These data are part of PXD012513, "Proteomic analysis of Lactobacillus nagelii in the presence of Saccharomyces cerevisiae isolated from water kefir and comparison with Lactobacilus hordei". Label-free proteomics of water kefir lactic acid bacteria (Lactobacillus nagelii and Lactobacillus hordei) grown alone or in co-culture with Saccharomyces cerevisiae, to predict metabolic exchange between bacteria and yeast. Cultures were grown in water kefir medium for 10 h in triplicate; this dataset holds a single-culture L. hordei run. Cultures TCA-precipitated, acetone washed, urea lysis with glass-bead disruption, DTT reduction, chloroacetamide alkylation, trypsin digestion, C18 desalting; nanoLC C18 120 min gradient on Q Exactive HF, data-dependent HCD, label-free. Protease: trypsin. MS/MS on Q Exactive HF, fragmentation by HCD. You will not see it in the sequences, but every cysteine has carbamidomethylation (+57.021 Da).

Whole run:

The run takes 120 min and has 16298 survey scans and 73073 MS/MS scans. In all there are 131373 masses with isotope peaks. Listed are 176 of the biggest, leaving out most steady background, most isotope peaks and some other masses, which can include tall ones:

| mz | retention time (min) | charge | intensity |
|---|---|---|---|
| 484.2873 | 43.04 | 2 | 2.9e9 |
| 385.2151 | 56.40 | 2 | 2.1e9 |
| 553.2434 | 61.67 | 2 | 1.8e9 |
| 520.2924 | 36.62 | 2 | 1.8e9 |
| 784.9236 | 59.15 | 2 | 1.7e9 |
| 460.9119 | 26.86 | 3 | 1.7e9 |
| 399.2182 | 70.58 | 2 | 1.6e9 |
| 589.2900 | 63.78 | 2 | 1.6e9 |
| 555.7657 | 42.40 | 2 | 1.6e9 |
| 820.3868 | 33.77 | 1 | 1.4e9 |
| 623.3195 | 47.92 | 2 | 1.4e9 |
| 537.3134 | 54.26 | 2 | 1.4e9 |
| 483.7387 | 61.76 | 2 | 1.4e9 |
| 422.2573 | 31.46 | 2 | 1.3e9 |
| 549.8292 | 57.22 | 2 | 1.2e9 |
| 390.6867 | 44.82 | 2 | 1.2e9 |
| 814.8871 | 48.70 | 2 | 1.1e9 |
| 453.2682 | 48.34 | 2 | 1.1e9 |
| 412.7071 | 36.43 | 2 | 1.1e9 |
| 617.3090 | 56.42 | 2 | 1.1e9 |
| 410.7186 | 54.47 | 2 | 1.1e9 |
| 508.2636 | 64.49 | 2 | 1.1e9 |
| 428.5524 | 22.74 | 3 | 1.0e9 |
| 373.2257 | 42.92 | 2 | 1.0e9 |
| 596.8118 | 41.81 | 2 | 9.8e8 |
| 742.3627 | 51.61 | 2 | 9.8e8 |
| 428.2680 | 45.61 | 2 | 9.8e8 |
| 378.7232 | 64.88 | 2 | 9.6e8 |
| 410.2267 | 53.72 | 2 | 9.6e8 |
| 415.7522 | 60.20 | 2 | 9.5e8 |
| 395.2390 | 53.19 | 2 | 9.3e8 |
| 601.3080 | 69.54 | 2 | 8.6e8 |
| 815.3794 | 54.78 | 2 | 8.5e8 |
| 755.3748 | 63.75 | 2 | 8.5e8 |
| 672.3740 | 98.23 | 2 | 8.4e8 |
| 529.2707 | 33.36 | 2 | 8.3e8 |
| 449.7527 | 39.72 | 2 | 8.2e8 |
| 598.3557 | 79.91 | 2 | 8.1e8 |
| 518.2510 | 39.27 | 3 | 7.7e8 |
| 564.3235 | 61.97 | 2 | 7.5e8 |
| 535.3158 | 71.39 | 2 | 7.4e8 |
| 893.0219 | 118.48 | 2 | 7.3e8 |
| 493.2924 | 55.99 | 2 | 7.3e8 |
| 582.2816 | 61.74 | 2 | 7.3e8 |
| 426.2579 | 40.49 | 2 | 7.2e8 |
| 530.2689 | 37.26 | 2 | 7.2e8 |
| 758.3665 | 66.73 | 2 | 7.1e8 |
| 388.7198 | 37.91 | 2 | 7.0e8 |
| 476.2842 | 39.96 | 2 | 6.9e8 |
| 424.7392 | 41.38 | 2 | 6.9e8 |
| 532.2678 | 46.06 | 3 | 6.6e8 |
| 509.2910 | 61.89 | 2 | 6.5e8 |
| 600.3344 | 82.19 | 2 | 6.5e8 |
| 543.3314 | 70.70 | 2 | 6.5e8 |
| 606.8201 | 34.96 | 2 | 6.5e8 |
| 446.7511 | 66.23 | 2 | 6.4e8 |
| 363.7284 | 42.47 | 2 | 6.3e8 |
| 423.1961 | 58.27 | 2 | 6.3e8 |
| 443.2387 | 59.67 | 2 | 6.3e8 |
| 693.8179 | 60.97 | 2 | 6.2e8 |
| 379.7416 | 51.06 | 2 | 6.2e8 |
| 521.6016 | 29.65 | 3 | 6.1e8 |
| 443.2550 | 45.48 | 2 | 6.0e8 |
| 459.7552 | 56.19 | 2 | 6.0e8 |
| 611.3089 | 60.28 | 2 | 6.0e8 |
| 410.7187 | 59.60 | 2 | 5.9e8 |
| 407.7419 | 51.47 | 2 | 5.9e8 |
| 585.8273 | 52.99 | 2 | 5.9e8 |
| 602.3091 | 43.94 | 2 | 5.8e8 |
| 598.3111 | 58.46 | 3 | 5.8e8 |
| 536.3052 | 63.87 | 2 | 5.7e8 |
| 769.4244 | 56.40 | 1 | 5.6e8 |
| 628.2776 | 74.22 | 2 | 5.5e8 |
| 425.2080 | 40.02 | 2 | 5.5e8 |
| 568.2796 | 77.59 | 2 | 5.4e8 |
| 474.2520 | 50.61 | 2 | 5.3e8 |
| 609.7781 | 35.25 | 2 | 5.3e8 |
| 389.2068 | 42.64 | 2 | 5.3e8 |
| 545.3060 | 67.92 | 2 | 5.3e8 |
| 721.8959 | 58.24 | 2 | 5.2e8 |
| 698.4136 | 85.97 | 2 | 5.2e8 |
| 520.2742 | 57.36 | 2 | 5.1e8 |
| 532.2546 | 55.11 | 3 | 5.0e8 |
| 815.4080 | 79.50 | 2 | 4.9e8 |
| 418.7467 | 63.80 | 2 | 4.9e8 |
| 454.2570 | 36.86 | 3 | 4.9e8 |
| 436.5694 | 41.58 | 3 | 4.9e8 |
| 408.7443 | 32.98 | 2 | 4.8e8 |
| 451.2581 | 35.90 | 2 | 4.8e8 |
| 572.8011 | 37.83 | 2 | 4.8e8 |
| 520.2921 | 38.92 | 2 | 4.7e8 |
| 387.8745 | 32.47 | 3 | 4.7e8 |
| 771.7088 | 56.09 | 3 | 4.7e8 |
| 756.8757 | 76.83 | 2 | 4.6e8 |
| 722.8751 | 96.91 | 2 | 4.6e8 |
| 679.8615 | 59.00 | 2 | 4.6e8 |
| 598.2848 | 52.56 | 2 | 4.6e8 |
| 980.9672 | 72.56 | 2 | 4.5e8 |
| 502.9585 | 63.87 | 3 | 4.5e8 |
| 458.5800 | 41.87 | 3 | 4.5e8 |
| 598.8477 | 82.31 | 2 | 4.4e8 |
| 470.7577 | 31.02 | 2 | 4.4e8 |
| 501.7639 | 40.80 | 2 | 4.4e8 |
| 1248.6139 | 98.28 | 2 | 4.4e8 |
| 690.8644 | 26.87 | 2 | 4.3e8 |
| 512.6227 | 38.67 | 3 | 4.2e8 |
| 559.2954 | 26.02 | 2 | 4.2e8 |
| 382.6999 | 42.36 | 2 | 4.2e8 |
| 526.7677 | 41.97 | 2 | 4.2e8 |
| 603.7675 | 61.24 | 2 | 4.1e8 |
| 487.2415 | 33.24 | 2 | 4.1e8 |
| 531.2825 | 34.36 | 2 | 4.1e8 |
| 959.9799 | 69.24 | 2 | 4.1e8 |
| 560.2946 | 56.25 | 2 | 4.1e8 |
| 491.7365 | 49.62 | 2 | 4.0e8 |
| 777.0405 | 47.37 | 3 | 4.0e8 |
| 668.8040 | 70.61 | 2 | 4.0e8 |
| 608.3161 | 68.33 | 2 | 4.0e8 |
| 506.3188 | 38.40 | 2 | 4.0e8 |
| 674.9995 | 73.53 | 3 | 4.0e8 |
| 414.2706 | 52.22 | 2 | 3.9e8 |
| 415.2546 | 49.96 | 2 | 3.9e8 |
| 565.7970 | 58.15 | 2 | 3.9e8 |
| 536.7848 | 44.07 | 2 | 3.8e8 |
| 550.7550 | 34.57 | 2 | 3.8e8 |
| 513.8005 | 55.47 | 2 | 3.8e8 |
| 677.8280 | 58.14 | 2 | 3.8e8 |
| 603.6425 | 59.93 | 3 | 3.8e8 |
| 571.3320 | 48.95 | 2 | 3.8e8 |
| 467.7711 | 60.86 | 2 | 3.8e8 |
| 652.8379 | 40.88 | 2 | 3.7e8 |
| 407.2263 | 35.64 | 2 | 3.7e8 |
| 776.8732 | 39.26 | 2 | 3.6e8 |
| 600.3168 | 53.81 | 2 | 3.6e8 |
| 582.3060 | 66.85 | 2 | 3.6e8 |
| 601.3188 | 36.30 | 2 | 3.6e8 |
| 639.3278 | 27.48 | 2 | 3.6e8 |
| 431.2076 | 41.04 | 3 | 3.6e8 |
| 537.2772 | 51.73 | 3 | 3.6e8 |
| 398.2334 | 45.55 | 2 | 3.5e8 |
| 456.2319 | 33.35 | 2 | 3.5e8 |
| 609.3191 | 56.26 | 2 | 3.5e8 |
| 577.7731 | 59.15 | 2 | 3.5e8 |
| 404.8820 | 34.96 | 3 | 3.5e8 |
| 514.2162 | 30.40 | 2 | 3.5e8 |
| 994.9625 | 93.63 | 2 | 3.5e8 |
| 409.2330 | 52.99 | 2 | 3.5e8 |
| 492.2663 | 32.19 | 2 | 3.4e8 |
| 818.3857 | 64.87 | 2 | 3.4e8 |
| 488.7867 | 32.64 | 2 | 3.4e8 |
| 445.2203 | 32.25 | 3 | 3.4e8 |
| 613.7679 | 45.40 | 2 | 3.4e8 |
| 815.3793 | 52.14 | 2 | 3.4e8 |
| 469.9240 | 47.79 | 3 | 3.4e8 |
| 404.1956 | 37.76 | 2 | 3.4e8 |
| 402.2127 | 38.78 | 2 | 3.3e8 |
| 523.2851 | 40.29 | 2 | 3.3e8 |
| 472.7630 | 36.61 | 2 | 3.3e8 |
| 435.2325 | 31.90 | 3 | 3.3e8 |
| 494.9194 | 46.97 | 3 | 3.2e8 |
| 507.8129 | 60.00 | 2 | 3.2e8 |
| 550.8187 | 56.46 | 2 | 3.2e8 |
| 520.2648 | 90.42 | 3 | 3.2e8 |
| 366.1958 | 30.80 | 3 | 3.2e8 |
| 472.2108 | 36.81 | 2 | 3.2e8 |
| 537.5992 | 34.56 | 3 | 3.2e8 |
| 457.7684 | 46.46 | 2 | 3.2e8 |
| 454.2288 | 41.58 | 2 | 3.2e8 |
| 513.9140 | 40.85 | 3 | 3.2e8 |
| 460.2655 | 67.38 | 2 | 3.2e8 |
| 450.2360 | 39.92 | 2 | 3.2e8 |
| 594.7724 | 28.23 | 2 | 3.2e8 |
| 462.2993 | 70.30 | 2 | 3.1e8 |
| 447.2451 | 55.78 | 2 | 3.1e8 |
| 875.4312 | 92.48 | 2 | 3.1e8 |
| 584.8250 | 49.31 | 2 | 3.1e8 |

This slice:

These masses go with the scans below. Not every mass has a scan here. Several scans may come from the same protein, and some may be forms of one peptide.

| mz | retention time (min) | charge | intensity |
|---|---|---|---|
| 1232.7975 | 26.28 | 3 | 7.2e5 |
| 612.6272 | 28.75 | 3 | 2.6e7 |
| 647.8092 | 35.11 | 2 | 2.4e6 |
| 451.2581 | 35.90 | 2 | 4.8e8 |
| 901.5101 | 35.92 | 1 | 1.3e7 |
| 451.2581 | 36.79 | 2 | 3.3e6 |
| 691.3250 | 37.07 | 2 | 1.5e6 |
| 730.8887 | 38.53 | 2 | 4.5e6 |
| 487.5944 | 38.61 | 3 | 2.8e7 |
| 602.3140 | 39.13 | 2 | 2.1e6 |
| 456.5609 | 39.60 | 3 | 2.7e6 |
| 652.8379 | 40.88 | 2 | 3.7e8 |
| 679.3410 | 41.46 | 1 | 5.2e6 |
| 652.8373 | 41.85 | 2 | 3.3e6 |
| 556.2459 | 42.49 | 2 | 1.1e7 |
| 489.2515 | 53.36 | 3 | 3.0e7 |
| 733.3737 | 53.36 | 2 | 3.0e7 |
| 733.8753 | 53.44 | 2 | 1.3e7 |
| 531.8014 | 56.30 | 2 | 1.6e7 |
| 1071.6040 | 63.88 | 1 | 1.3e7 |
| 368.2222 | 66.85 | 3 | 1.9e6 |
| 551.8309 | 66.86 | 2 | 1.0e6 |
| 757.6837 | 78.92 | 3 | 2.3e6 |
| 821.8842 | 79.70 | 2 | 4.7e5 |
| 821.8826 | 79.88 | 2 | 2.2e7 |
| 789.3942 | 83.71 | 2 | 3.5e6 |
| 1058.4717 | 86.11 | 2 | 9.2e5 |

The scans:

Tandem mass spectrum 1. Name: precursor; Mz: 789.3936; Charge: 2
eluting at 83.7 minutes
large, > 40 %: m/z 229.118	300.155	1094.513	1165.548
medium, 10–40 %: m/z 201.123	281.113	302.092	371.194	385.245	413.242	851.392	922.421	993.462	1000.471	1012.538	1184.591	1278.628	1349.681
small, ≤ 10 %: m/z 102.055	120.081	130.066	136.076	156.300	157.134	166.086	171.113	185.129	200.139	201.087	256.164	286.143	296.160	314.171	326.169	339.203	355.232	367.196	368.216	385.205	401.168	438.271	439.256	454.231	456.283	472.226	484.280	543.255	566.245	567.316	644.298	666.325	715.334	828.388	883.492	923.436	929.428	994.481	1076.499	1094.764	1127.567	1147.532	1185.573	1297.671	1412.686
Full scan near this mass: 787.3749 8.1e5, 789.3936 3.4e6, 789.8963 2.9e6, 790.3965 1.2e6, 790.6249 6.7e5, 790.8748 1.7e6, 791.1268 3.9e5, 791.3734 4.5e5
Assignments: y(1) (166.086); y(2) (281.113); y(5) (566.245); y(7) (851.392); y(8) (922.421); y(9) (993.462); y(10) (1094.513); y(11) (1165.548); y(12) (1278.628); y(13) (1349.681); b(2) (229.118); b(3) (300.155); b(4) (413.242); b(5) (484.280); b(9) (883.492); b(10) (1012.538); b(11) (1127.567); b(12) (1184.591); b(13) (1297.671); b(14) (1412.686); y(10)-H2O (1076.499); y(11)-H2O (1147.532); y(13)-H2O++ (666.325); b(6)-H2O (567.316); a(2) (201.123); a(4) (385.245); a(5) (456.283); int. AL-CO (157.134); int. GL (171.113); int. AL (185.129); int. EA (201.087); int. ALA (256.164); int. EAL-H2O (296.160); int. EAL (314.171); int. EALA (385.205); int. N[Deamidated]GLD (401.168); Imm-E (102.055); Imm-F (120.081)
ID: VEALATAAREN[Deamidated]GLDF
Estimated probability: 99%

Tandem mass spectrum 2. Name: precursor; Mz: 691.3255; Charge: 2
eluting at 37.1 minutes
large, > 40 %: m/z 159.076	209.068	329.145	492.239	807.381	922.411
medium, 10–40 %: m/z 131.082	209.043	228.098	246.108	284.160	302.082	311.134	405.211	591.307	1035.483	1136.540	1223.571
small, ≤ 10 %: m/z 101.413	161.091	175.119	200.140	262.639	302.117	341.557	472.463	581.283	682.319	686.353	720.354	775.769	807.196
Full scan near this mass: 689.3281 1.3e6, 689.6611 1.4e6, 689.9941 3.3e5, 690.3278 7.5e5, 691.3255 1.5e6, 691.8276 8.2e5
Assignments: y(4) (405.211); y(5) (492.239); y(6) (591.307); y(7) (720.354); y(8) (807.381); y(9) (922.411); y(10) (1035.483); y(11) (1136.540); y(12) (1223.571); b(2) (159.076); b(3) (246.108); b(3)-H2O (228.098); b(4)-H2O (329.145); a(2) (131.082); prec-H2O++ (682.319)
ID: SASTLDSEVSGNSK
Estimated probability: 99%

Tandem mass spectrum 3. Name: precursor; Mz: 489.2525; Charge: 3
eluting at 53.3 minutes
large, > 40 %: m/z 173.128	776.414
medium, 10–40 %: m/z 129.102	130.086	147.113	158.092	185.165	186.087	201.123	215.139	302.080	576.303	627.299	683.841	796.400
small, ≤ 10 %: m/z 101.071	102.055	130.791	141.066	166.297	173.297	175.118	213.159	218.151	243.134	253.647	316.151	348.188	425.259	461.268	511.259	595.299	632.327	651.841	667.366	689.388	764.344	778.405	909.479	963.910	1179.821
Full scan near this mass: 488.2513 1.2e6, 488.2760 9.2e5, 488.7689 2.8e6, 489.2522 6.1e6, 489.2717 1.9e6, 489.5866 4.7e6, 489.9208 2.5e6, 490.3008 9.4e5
Assignments: y(1) (175.118); y(3) (425.259); y(5) (667.366); y(6) (796.400); y(7) (909.479); y(9)++ (576.303); b(2) (186.087); y(6)-H2O (778.405); y(8)-NH3++ (511.259); y(10)-NH3++ (632.327); a(2) (158.092); Imm-Q (101.071); Imm-E (102.055)
ID: NAELEIENQHLR
Estimated probability: 95%

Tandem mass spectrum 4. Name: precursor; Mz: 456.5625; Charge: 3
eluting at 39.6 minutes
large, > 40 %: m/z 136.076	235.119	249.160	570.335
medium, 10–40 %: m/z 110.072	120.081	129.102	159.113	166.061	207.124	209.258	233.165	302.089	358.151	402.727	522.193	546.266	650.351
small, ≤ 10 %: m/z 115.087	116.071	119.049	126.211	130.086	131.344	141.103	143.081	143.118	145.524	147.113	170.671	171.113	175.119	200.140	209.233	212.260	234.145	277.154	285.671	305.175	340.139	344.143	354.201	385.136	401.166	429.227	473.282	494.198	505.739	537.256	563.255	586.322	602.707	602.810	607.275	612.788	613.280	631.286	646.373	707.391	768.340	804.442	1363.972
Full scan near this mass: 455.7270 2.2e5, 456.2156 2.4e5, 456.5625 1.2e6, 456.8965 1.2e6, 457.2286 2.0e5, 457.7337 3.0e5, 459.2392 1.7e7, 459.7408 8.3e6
Assignments: y(1) (175.119); y(5) (473.282); y(6) (570.335); y(6)++ (285.671); y(7) (707.391); y(7)++ (354.201); y(8) (804.442); y(8)++ (402.727); y(11)++ (546.266); y(12)++ (602.810); b(2) (277.154); y(11)-H2O++ (537.256); a(2) (249.160); int. IG-CO (143.118); int. IG (171.113); int. PH-CO (207.124); int. PH (235.119); int. GDDP (385.136); int. IGDD (401.166); Imm-H (110.072); Imm-Y (136.076)
ID: YIGDDPHPAGGIR
Estimated probability: 99%

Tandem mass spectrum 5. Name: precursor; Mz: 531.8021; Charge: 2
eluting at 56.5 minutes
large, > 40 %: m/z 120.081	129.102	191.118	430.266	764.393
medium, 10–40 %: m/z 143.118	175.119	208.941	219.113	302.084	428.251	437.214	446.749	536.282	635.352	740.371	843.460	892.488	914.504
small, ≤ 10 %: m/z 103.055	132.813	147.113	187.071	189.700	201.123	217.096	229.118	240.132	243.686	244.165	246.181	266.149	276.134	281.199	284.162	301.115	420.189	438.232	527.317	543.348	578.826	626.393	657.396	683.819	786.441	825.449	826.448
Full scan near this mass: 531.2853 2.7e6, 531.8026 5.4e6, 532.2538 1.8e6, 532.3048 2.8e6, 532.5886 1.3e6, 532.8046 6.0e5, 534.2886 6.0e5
Assignments: y(1) (175.119); y(3) (437.214); y(4) (536.282); y(5) (635.352); y(6) (764.393); y(7) (892.488); y(7)++ (446.749); b(4) (428.251); b(5) (527.317); b(6) (626.393); y(3)-NH3 (420.189); y(7)-NH3++ (438.232); b(3)-H2O (281.199); a(2) (143.118); int. EV-CO (201.123); int. EV (229.118); Imm-F (120.081)
ID: GIKEVVFDR
Estimated probability: 99%
Likely interfering peptide: FAGENIPSVK [z=2] - y(1) (147.113); b(2) (219.113); y(2) (246.181); b(3) (276.134); y(4) (430.266); y(5) (543.348); y(6) (657.396); y(7) (786.441); y(8) (843.460)

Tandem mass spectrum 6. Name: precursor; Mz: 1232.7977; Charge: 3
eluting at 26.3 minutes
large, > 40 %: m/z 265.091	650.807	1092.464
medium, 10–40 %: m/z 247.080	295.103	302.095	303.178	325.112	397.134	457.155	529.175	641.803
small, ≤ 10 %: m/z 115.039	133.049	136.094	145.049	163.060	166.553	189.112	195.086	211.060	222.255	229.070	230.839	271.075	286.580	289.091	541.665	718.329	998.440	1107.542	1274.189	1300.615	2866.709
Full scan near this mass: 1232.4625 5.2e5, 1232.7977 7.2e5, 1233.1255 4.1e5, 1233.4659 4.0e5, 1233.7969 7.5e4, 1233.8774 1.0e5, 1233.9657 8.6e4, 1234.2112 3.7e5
Assignments: nothing assigned
ID: not identified

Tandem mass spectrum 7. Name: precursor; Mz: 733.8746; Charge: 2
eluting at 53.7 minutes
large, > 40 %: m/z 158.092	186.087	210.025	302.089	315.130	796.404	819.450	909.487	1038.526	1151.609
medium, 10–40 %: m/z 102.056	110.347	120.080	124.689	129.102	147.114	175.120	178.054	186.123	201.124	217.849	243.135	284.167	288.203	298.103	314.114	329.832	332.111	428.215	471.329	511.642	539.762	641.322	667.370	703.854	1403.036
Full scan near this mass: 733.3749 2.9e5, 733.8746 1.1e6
Assignments: y(1) (175.120); y(2) (288.203); y(5) (667.370); y(6) (796.404); y(7) (909.487); y(8) (1038.526); y(9) (1151.609); b(2) (186.087); b(3) (315.130); b(4) (428.215); b(3)-NH3 (298.103); a(2) (158.092); int. EL (243.135); Imm-E (102.056)
ID: NAELEIENQHLR at M+1
Estimated probability: 99%

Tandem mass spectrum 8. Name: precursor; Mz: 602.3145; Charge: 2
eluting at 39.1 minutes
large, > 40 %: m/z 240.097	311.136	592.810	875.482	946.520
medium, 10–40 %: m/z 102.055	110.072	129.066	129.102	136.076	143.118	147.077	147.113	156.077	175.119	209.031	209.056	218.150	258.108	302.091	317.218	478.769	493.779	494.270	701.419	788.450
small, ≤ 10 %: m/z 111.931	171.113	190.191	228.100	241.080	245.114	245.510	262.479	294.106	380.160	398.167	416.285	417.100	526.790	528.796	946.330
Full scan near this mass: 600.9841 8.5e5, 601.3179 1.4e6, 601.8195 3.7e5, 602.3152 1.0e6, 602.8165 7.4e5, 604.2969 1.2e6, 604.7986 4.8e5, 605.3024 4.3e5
Assignments: y(1) (147.113); y(2) (218.150); y(3) (317.218); y(4) (416.285); y(7) (701.419); y(8) (788.450); y(9) (875.482); y(10) (946.520); b(2) (258.108); y(1)-H2O (129.102); b(2)-H2O (240.097); b(2)-NH3 (241.080); b(3)-H2O (311.136); b(4)-H2O (398.167); a(1) (102.055); int. VA-CO (143.118); int. VA (171.113)
ID: EQASSVGEVVAK
Estimated probability: 99%

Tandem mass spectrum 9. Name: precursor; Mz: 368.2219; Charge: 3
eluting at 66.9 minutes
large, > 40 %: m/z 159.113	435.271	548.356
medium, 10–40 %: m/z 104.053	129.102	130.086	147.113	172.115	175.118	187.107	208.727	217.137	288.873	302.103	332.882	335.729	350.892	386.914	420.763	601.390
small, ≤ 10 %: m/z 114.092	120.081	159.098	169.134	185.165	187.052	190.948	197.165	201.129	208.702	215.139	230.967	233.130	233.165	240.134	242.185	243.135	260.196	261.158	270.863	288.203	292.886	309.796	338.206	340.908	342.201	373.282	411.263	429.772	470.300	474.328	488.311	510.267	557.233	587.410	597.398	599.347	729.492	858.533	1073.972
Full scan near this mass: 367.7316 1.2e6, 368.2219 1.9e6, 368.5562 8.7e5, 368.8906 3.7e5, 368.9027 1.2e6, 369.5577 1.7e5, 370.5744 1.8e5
Assignments: y(1) (147.113); y(2) (260.196); y(3) (373.282); y(4) (488.311); y(5) (601.390); y(6) (729.492); y(7) (858.533); y(7)++ (429.772); y(1)-H2O (129.102); y(1)-NH3 (130.086); y(4)-H2O (470.300); y(7)-H2O++ (420.763); a(2) (217.137); Imm-M (104.053)
ID: MIEKIDLIK
Estimated probability: 99%

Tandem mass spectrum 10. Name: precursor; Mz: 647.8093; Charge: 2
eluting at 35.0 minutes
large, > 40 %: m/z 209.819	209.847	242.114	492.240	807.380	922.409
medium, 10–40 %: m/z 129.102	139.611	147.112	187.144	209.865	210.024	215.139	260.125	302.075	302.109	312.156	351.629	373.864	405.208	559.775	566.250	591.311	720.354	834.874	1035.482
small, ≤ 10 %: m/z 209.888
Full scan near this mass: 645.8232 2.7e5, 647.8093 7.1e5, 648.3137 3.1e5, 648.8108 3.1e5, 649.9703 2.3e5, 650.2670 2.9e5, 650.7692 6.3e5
Relative to scan 2, this peptide measures about 87.03 Da lighter. Recurring here: that scan's y(4), y(5), y(6), y(7), y(8), y(9) and y(10).
Assignments: y(1) (147.112); y(4) (405.208); y(5) (492.240); y(6) (591.311); y(7) (720.354); y(8) (807.380); y(9) (922.409); y(10) (1035.482); b(3) (260.125); y(1)-H2O (129.102); y(11)-H2O++ (559.775); b(3)-H2O (242.114); int. TL-CO (187.144); int. TL (215.139)
ID: ASTLDSEVSGNSK
Estimated probability: 99%

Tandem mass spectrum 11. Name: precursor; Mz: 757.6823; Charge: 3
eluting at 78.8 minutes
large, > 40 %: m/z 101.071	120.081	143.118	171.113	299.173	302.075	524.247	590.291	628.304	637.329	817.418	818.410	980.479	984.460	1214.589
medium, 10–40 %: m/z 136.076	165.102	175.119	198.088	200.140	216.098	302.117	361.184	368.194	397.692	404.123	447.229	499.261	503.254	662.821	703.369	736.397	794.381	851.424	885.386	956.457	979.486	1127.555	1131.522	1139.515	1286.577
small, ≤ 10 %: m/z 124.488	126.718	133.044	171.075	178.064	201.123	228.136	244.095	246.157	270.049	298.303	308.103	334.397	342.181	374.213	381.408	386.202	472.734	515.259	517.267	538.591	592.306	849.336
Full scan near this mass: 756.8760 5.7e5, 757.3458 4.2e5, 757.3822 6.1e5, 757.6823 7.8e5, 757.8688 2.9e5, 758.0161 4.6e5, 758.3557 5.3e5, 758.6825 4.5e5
Assignments: y(1) (175.119); y(3) (361.184); y(4) (524.247); y(5) (637.329); y(6) (736.397); y(7) (851.424); y(8) (979.486); y(9) (1139.515); y(10) (1286.577); b(4) (499.261); b(5) (628.304); b(7) (885.386); b(8) (984.460); b(9) (1131.522); a(8) (956.457); int. CQD (404.123); Imm-Q (101.071); Imm-F (120.081); Imm-C(cam) (133.044); Imm-Y (136.076)
ID: RINDEPCVFCQDVIYGER at M+1
Estimated probability: 99%

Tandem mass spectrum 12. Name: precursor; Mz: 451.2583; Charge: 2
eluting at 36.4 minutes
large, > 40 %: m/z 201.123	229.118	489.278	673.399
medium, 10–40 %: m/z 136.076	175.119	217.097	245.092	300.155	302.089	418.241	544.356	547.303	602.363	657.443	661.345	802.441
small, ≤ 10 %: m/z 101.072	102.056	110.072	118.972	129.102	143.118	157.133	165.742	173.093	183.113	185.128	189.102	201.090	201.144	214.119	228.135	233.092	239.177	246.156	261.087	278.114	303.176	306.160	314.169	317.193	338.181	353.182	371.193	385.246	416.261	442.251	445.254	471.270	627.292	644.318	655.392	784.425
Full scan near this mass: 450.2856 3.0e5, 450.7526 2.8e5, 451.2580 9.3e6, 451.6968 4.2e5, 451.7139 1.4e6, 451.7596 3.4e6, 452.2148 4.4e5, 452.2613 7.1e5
Against scan 1, this peptide measures about 676.27 Da lighter. Recurring here: scan 1's b(2) and b(3). Shifted by that mass: that scan's y(7) to 175.119 (y(1) here), y(8) to 246.156 (y(2) here), y(9) to 317.193 (y(3) here), y(10) to 418.241 (y(4) here), y(11) to 489.278 (y(5) here).
Assignments: y(1) (175.119); y(2) (246.156); y(3) (317.193); y(4) (418.241); y(5) (489.278); y(6) (602.363); y(7) (673.399); y(8) (802.441); b(2) (229.118); b(3) (300.155); y(5)-H2O (471.270); y(7)-H2O (655.392); y(8)-H2O (784.425); a(2) (201.123); prec-H2O++ (442.251); int. AL-CO (157.133); int. AT (173.093); int. AL (185.128); int. EAL (314.169); Imm-E (102.056)
ID: VEALATAAR
Estimated probability: 99%

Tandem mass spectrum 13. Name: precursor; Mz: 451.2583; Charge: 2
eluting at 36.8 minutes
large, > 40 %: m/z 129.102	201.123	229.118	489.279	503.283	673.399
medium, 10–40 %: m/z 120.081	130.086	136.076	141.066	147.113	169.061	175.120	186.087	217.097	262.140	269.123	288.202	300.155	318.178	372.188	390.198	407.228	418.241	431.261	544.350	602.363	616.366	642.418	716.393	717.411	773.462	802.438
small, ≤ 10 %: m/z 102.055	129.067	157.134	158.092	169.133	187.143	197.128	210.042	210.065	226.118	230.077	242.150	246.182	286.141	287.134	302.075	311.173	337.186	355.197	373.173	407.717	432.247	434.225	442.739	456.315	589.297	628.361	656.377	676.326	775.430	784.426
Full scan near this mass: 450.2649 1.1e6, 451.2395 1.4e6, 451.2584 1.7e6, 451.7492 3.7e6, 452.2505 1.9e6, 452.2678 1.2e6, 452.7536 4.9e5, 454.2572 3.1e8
Same precursor as scan 12 and at about the same time. Shared peaks include scan 12's b(2), b(3), y(1), y(4), y(5), y(6), y(7) and y(8).
Assignments: y(1) (175.120); y(4) (418.241); y(5) (489.279); y(6) (602.363); y(7) (673.399); y(8) (802.438); b(2) (229.118); b(3) (300.155); y(1)-NH3 (158.092); y(7)-NH3 (656.377); y(8)-H2O (784.426); a(2) (201.123); Imm-E (102.055)
ID: VEALATAAR
Estimated probability: 99%

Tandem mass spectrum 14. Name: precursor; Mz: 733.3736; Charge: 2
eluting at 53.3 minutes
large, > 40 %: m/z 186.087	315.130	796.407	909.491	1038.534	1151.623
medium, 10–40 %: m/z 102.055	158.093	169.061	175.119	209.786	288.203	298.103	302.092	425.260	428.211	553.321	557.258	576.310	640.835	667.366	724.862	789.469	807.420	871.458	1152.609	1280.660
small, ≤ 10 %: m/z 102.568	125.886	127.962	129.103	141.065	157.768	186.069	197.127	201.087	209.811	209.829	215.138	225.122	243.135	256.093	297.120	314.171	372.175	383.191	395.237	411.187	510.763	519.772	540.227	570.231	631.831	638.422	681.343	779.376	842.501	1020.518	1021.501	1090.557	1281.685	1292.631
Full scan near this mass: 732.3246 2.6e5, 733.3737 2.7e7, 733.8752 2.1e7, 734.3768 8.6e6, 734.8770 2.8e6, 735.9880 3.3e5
The same neutral mass as scan 3, at another charge and at about the same time. Shared peaks include scan 3's b(2), y(1), y(3), y(5), y(6), y(7) and y(9)++.
Assignments: y(1) (175.119); y(2) (288.203); y(3) (425.260); y(4) (553.321); y(5) (667.366); y(6) (796.407); y(7) (909.491); y(8) (1038.534); y(8)++ (519.772); y(9) (1151.623); y(9)++ (576.310); y(10) (1280.660); y(10)++ (640.835); b(2) (186.087); b(3) (315.130); b(4) (428.211); b(5) (557.258); y(6)-NH3 (779.376); y(8)-H2O (1020.518); y(8)-NH3 (1021.501); y(8)-H2O++ (510.763); y(10)-H2O++ (631.831); b(2)-NH3 (169.061); b(3)-H2O (297.120); b(3)-NH3 (298.103); b(4)-NH3 (411.187); b(5)-NH3 (540.227); a(2) (158.093); prec-NH3++ (724.862); int. AE (201.087); int. EL-CO (215.138); int. EL-H2O (225.122); int. EL (243.135); int. AEL (314.171); int. ELE (372.175); Imm-E (102.055)
ID: NAELEIENQHLR
Estimated probability: 99%

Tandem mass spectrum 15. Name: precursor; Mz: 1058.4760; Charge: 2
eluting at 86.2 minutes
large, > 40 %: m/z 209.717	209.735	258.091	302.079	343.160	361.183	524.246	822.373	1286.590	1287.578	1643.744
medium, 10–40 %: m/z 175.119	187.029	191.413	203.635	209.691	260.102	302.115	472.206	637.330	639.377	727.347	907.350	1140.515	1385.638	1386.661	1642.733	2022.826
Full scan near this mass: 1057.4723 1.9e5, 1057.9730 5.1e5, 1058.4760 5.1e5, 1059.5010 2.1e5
Assignments: y(1) (175.119); y(3) (361.183); y(4) (524.246); y(5) (637.330); y(10) (1286.590); y(11) (1385.638); y(13) (1642.733); b(3) (343.160); b(4) (472.206); y(13) iso1 (1643.744)
ID: INDEPCVFCQDVIYGER at M+2
Estimated probability: 95%

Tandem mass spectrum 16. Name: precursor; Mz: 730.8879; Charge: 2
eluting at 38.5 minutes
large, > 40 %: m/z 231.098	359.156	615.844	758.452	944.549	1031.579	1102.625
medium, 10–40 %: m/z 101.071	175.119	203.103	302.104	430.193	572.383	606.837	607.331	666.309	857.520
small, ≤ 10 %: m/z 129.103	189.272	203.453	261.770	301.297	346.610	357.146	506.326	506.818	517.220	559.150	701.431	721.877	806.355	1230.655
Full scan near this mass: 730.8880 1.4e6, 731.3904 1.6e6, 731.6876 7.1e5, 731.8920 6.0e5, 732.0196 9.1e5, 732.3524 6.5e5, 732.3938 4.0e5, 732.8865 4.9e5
Assignments: y(1) (175.119); y(5) (572.383); y(6) (701.431); y(7) (758.452); y(8) (857.520); y(9) (944.549); y(10) (1031.579); y(11) (1102.625); y(12)++ (615.844); b(2) (231.098); b(3) (359.156); b(4) (430.193); b(5) (517.220); y(12)-H2O++ (606.837); y(12)-NH3++ (607.331); a(2) (203.103); prec-H2O++ (721.877); Imm-Q (101.071)
ID: TEQASSVGEVVAKR
Estimated probability: 99%

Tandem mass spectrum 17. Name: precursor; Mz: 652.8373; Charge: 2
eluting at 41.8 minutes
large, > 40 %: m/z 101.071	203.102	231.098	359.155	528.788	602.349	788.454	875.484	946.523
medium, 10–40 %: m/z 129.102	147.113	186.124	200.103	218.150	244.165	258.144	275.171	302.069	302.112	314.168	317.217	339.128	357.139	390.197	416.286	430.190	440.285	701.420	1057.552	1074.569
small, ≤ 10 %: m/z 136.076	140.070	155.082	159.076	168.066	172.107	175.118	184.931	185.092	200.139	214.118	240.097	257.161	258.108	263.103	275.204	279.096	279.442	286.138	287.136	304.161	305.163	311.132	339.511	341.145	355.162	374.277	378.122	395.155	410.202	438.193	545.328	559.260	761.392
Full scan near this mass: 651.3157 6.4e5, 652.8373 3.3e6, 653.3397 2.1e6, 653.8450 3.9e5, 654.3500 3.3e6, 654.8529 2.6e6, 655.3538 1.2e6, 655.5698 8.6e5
Against scan 8, the neutral mass is about 101.05 Da heavier. Recurring here: scan 8's y(1), y(2), y(3), y(4), y(7), y(8), y(9) and y(10). Moved by the same mass: that scan's b(2) to 359.155 (b(3) here).
Assignments: y(1) (147.113); y(2) (218.150); y(3) (317.217); y(4) (416.286); y(5) (545.328); y(6) (602.349); y(7) (701.420); y(8) (788.454); y(9) (875.484); y(10) (946.523); y(11) (1074.569); b(2) (231.098); b(3) (359.155); b(4) (430.190); y(1)-H2O (129.102); y(2)-H2O (200.139); y(11)-NH3 (1057.552); y(11)-H2O++ (528.788); b(3)-H2O (341.145); a(2) (203.102); int. AS (159.076); int. QA-CO (172.107); int. QA (200.103); int. EQ-H2O (240.097); int. EQ (258.108); int. VGE (286.138); int. QAS (287.136); Imm-Q (101.071)
ID: TEQASSVGEVVAK
Estimated probability: 99%

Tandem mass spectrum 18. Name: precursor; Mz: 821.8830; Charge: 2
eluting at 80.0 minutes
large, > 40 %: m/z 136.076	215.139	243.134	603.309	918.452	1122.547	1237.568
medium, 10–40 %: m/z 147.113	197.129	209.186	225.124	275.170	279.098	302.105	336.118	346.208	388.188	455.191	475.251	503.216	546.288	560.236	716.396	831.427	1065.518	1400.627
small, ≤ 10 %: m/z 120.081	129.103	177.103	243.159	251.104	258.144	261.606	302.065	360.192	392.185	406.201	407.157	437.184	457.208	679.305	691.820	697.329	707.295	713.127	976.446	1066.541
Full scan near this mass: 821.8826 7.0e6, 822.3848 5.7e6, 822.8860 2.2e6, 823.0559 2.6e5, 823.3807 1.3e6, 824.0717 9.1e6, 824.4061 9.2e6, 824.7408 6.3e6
Assignments: y(1) (147.113); y(2) (275.170); y(3) (346.208); y(4) (475.251); y(5) (546.288); y(6) (603.309); y(7) (716.396); y(8) (831.427); y(9) (918.452); y(10) (1065.518); y(11) (1122.547); y(12) (1237.568); y(13) (1400.627); b(2) (243.134); b(3) (406.201); y(1)-H2O (129.103); y(2)-NH3 (258.144); y(13)-H2O++ (691.820); b(2)-H2O (225.124); b(3)-H2O (388.188); b(4)-H2O (503.216); b(5)-H2O (560.236); a(2) (215.139); int. YD-CO (251.104); int. YD (279.098); int. YDG (336.118); int. DGFS (407.157); Imm-F (120.081); Imm-Y (136.076)
ID: ELYDGFSDLGAEAQK
Estimated probability: 99%

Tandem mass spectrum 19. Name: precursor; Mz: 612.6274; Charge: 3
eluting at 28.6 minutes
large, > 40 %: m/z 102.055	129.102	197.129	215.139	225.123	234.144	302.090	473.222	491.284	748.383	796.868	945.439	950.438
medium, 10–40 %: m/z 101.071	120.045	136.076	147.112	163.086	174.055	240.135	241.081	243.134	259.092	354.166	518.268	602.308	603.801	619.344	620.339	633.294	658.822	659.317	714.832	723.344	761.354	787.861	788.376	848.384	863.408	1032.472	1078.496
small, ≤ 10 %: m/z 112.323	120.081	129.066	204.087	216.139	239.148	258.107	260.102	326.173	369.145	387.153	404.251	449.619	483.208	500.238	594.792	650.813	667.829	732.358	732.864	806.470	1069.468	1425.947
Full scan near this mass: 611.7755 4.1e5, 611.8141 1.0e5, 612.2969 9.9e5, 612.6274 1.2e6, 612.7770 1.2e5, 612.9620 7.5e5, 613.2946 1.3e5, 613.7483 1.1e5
Assignments: y(1) (147.112); y(2) (234.144); y(4) (404.251); y(5) (491.284); y(6) (619.344); y(7) (748.383); y(8) (863.408); y(9) (950.438); y(10) (1078.496); y(11)++ (603.801); y(12)++ (667.829); y(13)++ (732.358); y(14)++ (796.868); b(2) (243.134); y(1)-H2O (129.102); y(6)-NH3 (602.308); y(11)-H2O++ (594.792); y(12)-H2O++ (658.822); y(12)-NH3++ (659.317); y(13)-H2O++ (723.344); y(14)-H2O++ (787.861); b(2)-H2O (225.123); b(3)-H2O (354.166); b(4)-H2O (483.208); b(9)-H2O (1069.468); a(1) (102.055); a(2) (215.139); int. EE-H2O (241.081); int. EQ (258.107); int. EE (259.092); int. EEQ (387.153); int. LEEQ (500.238); Imm-Q (101.071); y(13)++ iso1 (732.864)
ID: ELEEQKQSDEQSGLSK at M+1
Estimated probability: 99%

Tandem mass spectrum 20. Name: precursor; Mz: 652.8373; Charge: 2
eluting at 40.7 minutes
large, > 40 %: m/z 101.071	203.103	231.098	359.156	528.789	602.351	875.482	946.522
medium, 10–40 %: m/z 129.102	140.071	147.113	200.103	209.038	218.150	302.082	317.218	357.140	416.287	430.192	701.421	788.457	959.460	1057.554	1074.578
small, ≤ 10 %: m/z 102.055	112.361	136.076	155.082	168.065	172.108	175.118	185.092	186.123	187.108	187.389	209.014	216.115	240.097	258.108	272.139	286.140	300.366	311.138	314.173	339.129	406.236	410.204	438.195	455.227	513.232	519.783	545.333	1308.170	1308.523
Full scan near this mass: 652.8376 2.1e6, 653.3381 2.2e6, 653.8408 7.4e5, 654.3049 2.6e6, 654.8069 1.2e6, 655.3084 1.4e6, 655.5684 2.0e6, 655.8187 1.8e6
Same precursor as scan 17. The peaks in common include that scan's y(4), y(5), y(6), y(7), y(8), y(9), y(10) and y(11).
Assignments: y(1) (147.113); y(2) (218.150); y(3) (317.218); y(4) (416.287); y(5) (545.333); y(6) (602.351); y(7) (701.421); y(8) (788.457); y(9) (875.482); y(10) (946.522); y(11) (1074.578); b(2) (231.098); b(3) (359.156); b(4) (430.192); y(1)-H2O (129.102); y(11)-NH3 (1057.554); y(11)-H2O++ (528.789); a(2) (203.103); int. QA-CO (172.108); int. SV (187.108); int. QA (200.103); int. EQ-H2O (240.097); int. EQ (258.108); int. VGE (286.140); Imm-Q (101.071); Imm-E (102.055)
ID: TEQASSVGEVVAK
Estimated probability: 99%

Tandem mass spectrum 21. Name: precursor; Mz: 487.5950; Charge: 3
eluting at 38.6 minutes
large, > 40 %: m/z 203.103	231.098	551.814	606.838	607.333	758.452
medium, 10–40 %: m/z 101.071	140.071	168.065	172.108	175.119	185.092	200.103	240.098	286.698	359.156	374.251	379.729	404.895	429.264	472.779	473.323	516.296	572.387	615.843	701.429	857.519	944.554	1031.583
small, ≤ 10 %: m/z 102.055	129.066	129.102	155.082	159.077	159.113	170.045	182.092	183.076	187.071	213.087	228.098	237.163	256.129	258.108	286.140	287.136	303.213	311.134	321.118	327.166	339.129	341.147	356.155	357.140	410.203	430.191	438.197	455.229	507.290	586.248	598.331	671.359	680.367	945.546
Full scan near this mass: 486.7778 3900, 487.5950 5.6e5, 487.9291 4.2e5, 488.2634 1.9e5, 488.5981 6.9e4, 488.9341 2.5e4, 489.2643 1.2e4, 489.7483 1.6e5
The same neutral mass as scan 16, at another charge and at about the same time. Shared peaks include scan 16's y(1), y(5), y(6), y(7), y(8), y(9), y(10) and y(12)++.
Assignments: y(1) (175.119); y(2) (303.213); y(3) (374.251); y(4) (473.323); y(4)++ (237.163); y(5) (572.387); y(5)++ (286.698); y(6) (701.429); y(7) (758.452); y(7)++ (379.729); y(8) (857.519); y(8)++ (429.264); y(9) (944.554); y(9)++ (472.779); y(10) (1031.583); y(10)++ (516.296); y(11)++ (551.814); y(12)++ (615.843); y(13)++ (680.367); b(2) (231.098); b(3) (359.156); b(4) (430.191); y(10)-H2O++ (507.290); y(12)-H2O++ (606.838); y(12)-NH3++ (607.333); y(13)-H2O++ (671.359); b(2)-H2O (213.087); b(3)-H2O (341.147); b(6)-H2O (586.248); a(2) (203.103); int. AS (159.077); int. QA-CO (172.108); int. GE (187.071); int. QA (200.103); int. EQ-H2O (240.098); int. EQ (258.108); int. VGE (286.140); int. QAS (287.136); Imm-Q (101.071); Imm-E (102.055)
ID: TEQASSVGEVVAKR
Estimated probability: 99%

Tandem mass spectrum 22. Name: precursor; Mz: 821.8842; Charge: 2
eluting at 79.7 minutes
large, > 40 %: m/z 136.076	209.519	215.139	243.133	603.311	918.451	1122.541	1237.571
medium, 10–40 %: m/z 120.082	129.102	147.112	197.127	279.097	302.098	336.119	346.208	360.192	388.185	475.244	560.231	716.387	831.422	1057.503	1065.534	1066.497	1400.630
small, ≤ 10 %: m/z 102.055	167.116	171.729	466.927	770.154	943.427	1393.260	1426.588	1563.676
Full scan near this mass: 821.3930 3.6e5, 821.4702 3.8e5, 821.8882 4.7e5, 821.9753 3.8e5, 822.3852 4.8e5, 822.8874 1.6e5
Same precursor as scan 18 and at about the same time. Shared peaks include scan 18's y(4), y(6), y(7), y(8), y(9), y(11), y(12) and y(13).
Assignments: y(1) (147.112); y(3) (346.208); y(4) (475.244); y(6) (603.311); y(7) (716.387); y(8) (831.422); y(9) (918.451); y(11) (1122.541); y(12) (1237.571); y(13) (1400.630); b(2) (243.133); y(1)-H2O (129.102); b(3)-H2O (388.185); b(5)-H2O (560.231); a(1) (102.055); a(2) (215.139); int. YD (279.097); int. YDG (336.119); Imm-F (120.082); Imm-Y (136.076)
ID: ELYDGFSDLGAEAQK
Estimated probability: 99%

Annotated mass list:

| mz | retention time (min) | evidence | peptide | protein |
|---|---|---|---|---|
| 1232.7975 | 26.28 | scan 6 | unknown | - |
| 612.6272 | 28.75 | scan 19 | ELEEQKQSDEQSGLSK at M+1 | yabA |
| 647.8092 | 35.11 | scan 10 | ASTLDSEVSGNSK | rplR |
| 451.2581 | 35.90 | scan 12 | VEALATAAR | rplR |
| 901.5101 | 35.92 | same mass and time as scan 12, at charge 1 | VEALATAAR | rplR |
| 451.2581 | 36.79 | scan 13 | VEALATAAR | rplR |
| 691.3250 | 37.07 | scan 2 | SASTLDSEVSGNSK | rplR |
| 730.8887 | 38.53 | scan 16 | TEQASSVGEVVAKR | rplR |
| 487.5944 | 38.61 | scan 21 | TEQASSVGEVVAKR | rplR |
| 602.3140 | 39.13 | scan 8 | EQASSVGEVVAK | rplR |
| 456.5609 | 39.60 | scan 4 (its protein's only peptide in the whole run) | YIGDDPHPAGGIR | HIT family protein (A0A3Q8CYC4) (rests on one peptide) |
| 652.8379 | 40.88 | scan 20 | TEQASSVGEVVAK | rplR |
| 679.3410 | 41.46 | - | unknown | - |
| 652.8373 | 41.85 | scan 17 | TEQASSVGEVVAK | rplR |
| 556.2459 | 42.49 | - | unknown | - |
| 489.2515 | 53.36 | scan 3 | NAELEIENQHLR | yabA |
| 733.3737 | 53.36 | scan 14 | NAELEIENQHLR | yabA |
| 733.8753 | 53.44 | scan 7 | NAELEIENQHLR at M+1 | yabA |
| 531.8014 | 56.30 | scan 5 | GIKEVVFDR | rplR |
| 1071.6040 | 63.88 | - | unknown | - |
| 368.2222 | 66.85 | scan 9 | MIEKIDLIK | yabA |
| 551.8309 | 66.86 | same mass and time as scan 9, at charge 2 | MIEKIDLIK | yabA |
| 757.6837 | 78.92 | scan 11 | RINDEPCVFCQDVIYGER at M+1 | yabA |
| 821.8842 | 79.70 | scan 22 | ELYDGFSDLGAEAQK | yabA |
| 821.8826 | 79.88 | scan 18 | ELYDGFSDLGAEAQK | yabA |
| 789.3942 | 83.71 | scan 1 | VEALATAAREN[Deamidated]GLDF | rplR |
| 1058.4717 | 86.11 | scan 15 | INDEPCVFCQDVIYGER at M+2 | yabA |

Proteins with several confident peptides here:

- Scans 1, 2, 5, 8, 10, 12, 13, 16, 17, 20 and 21: 8 peptides of Large ribosomal subunit protein uL18 (rplR, A0A3Q8C8J4, Liquorilactobacillus hordei). These scans cover residues 55-82, 87-95 and 104-118 of its 118 residues.
- Scans 3, 7, 9, 11, 14, 15, 18, 19 and 22: 6 peptides of Replication initiation control protein YabA (yabA, A0A3S6QNP5, Liquorilactobacillus hordei). These scans cover residues 5-28, 38-49, 54-69 and 95-112 of its 114 residues.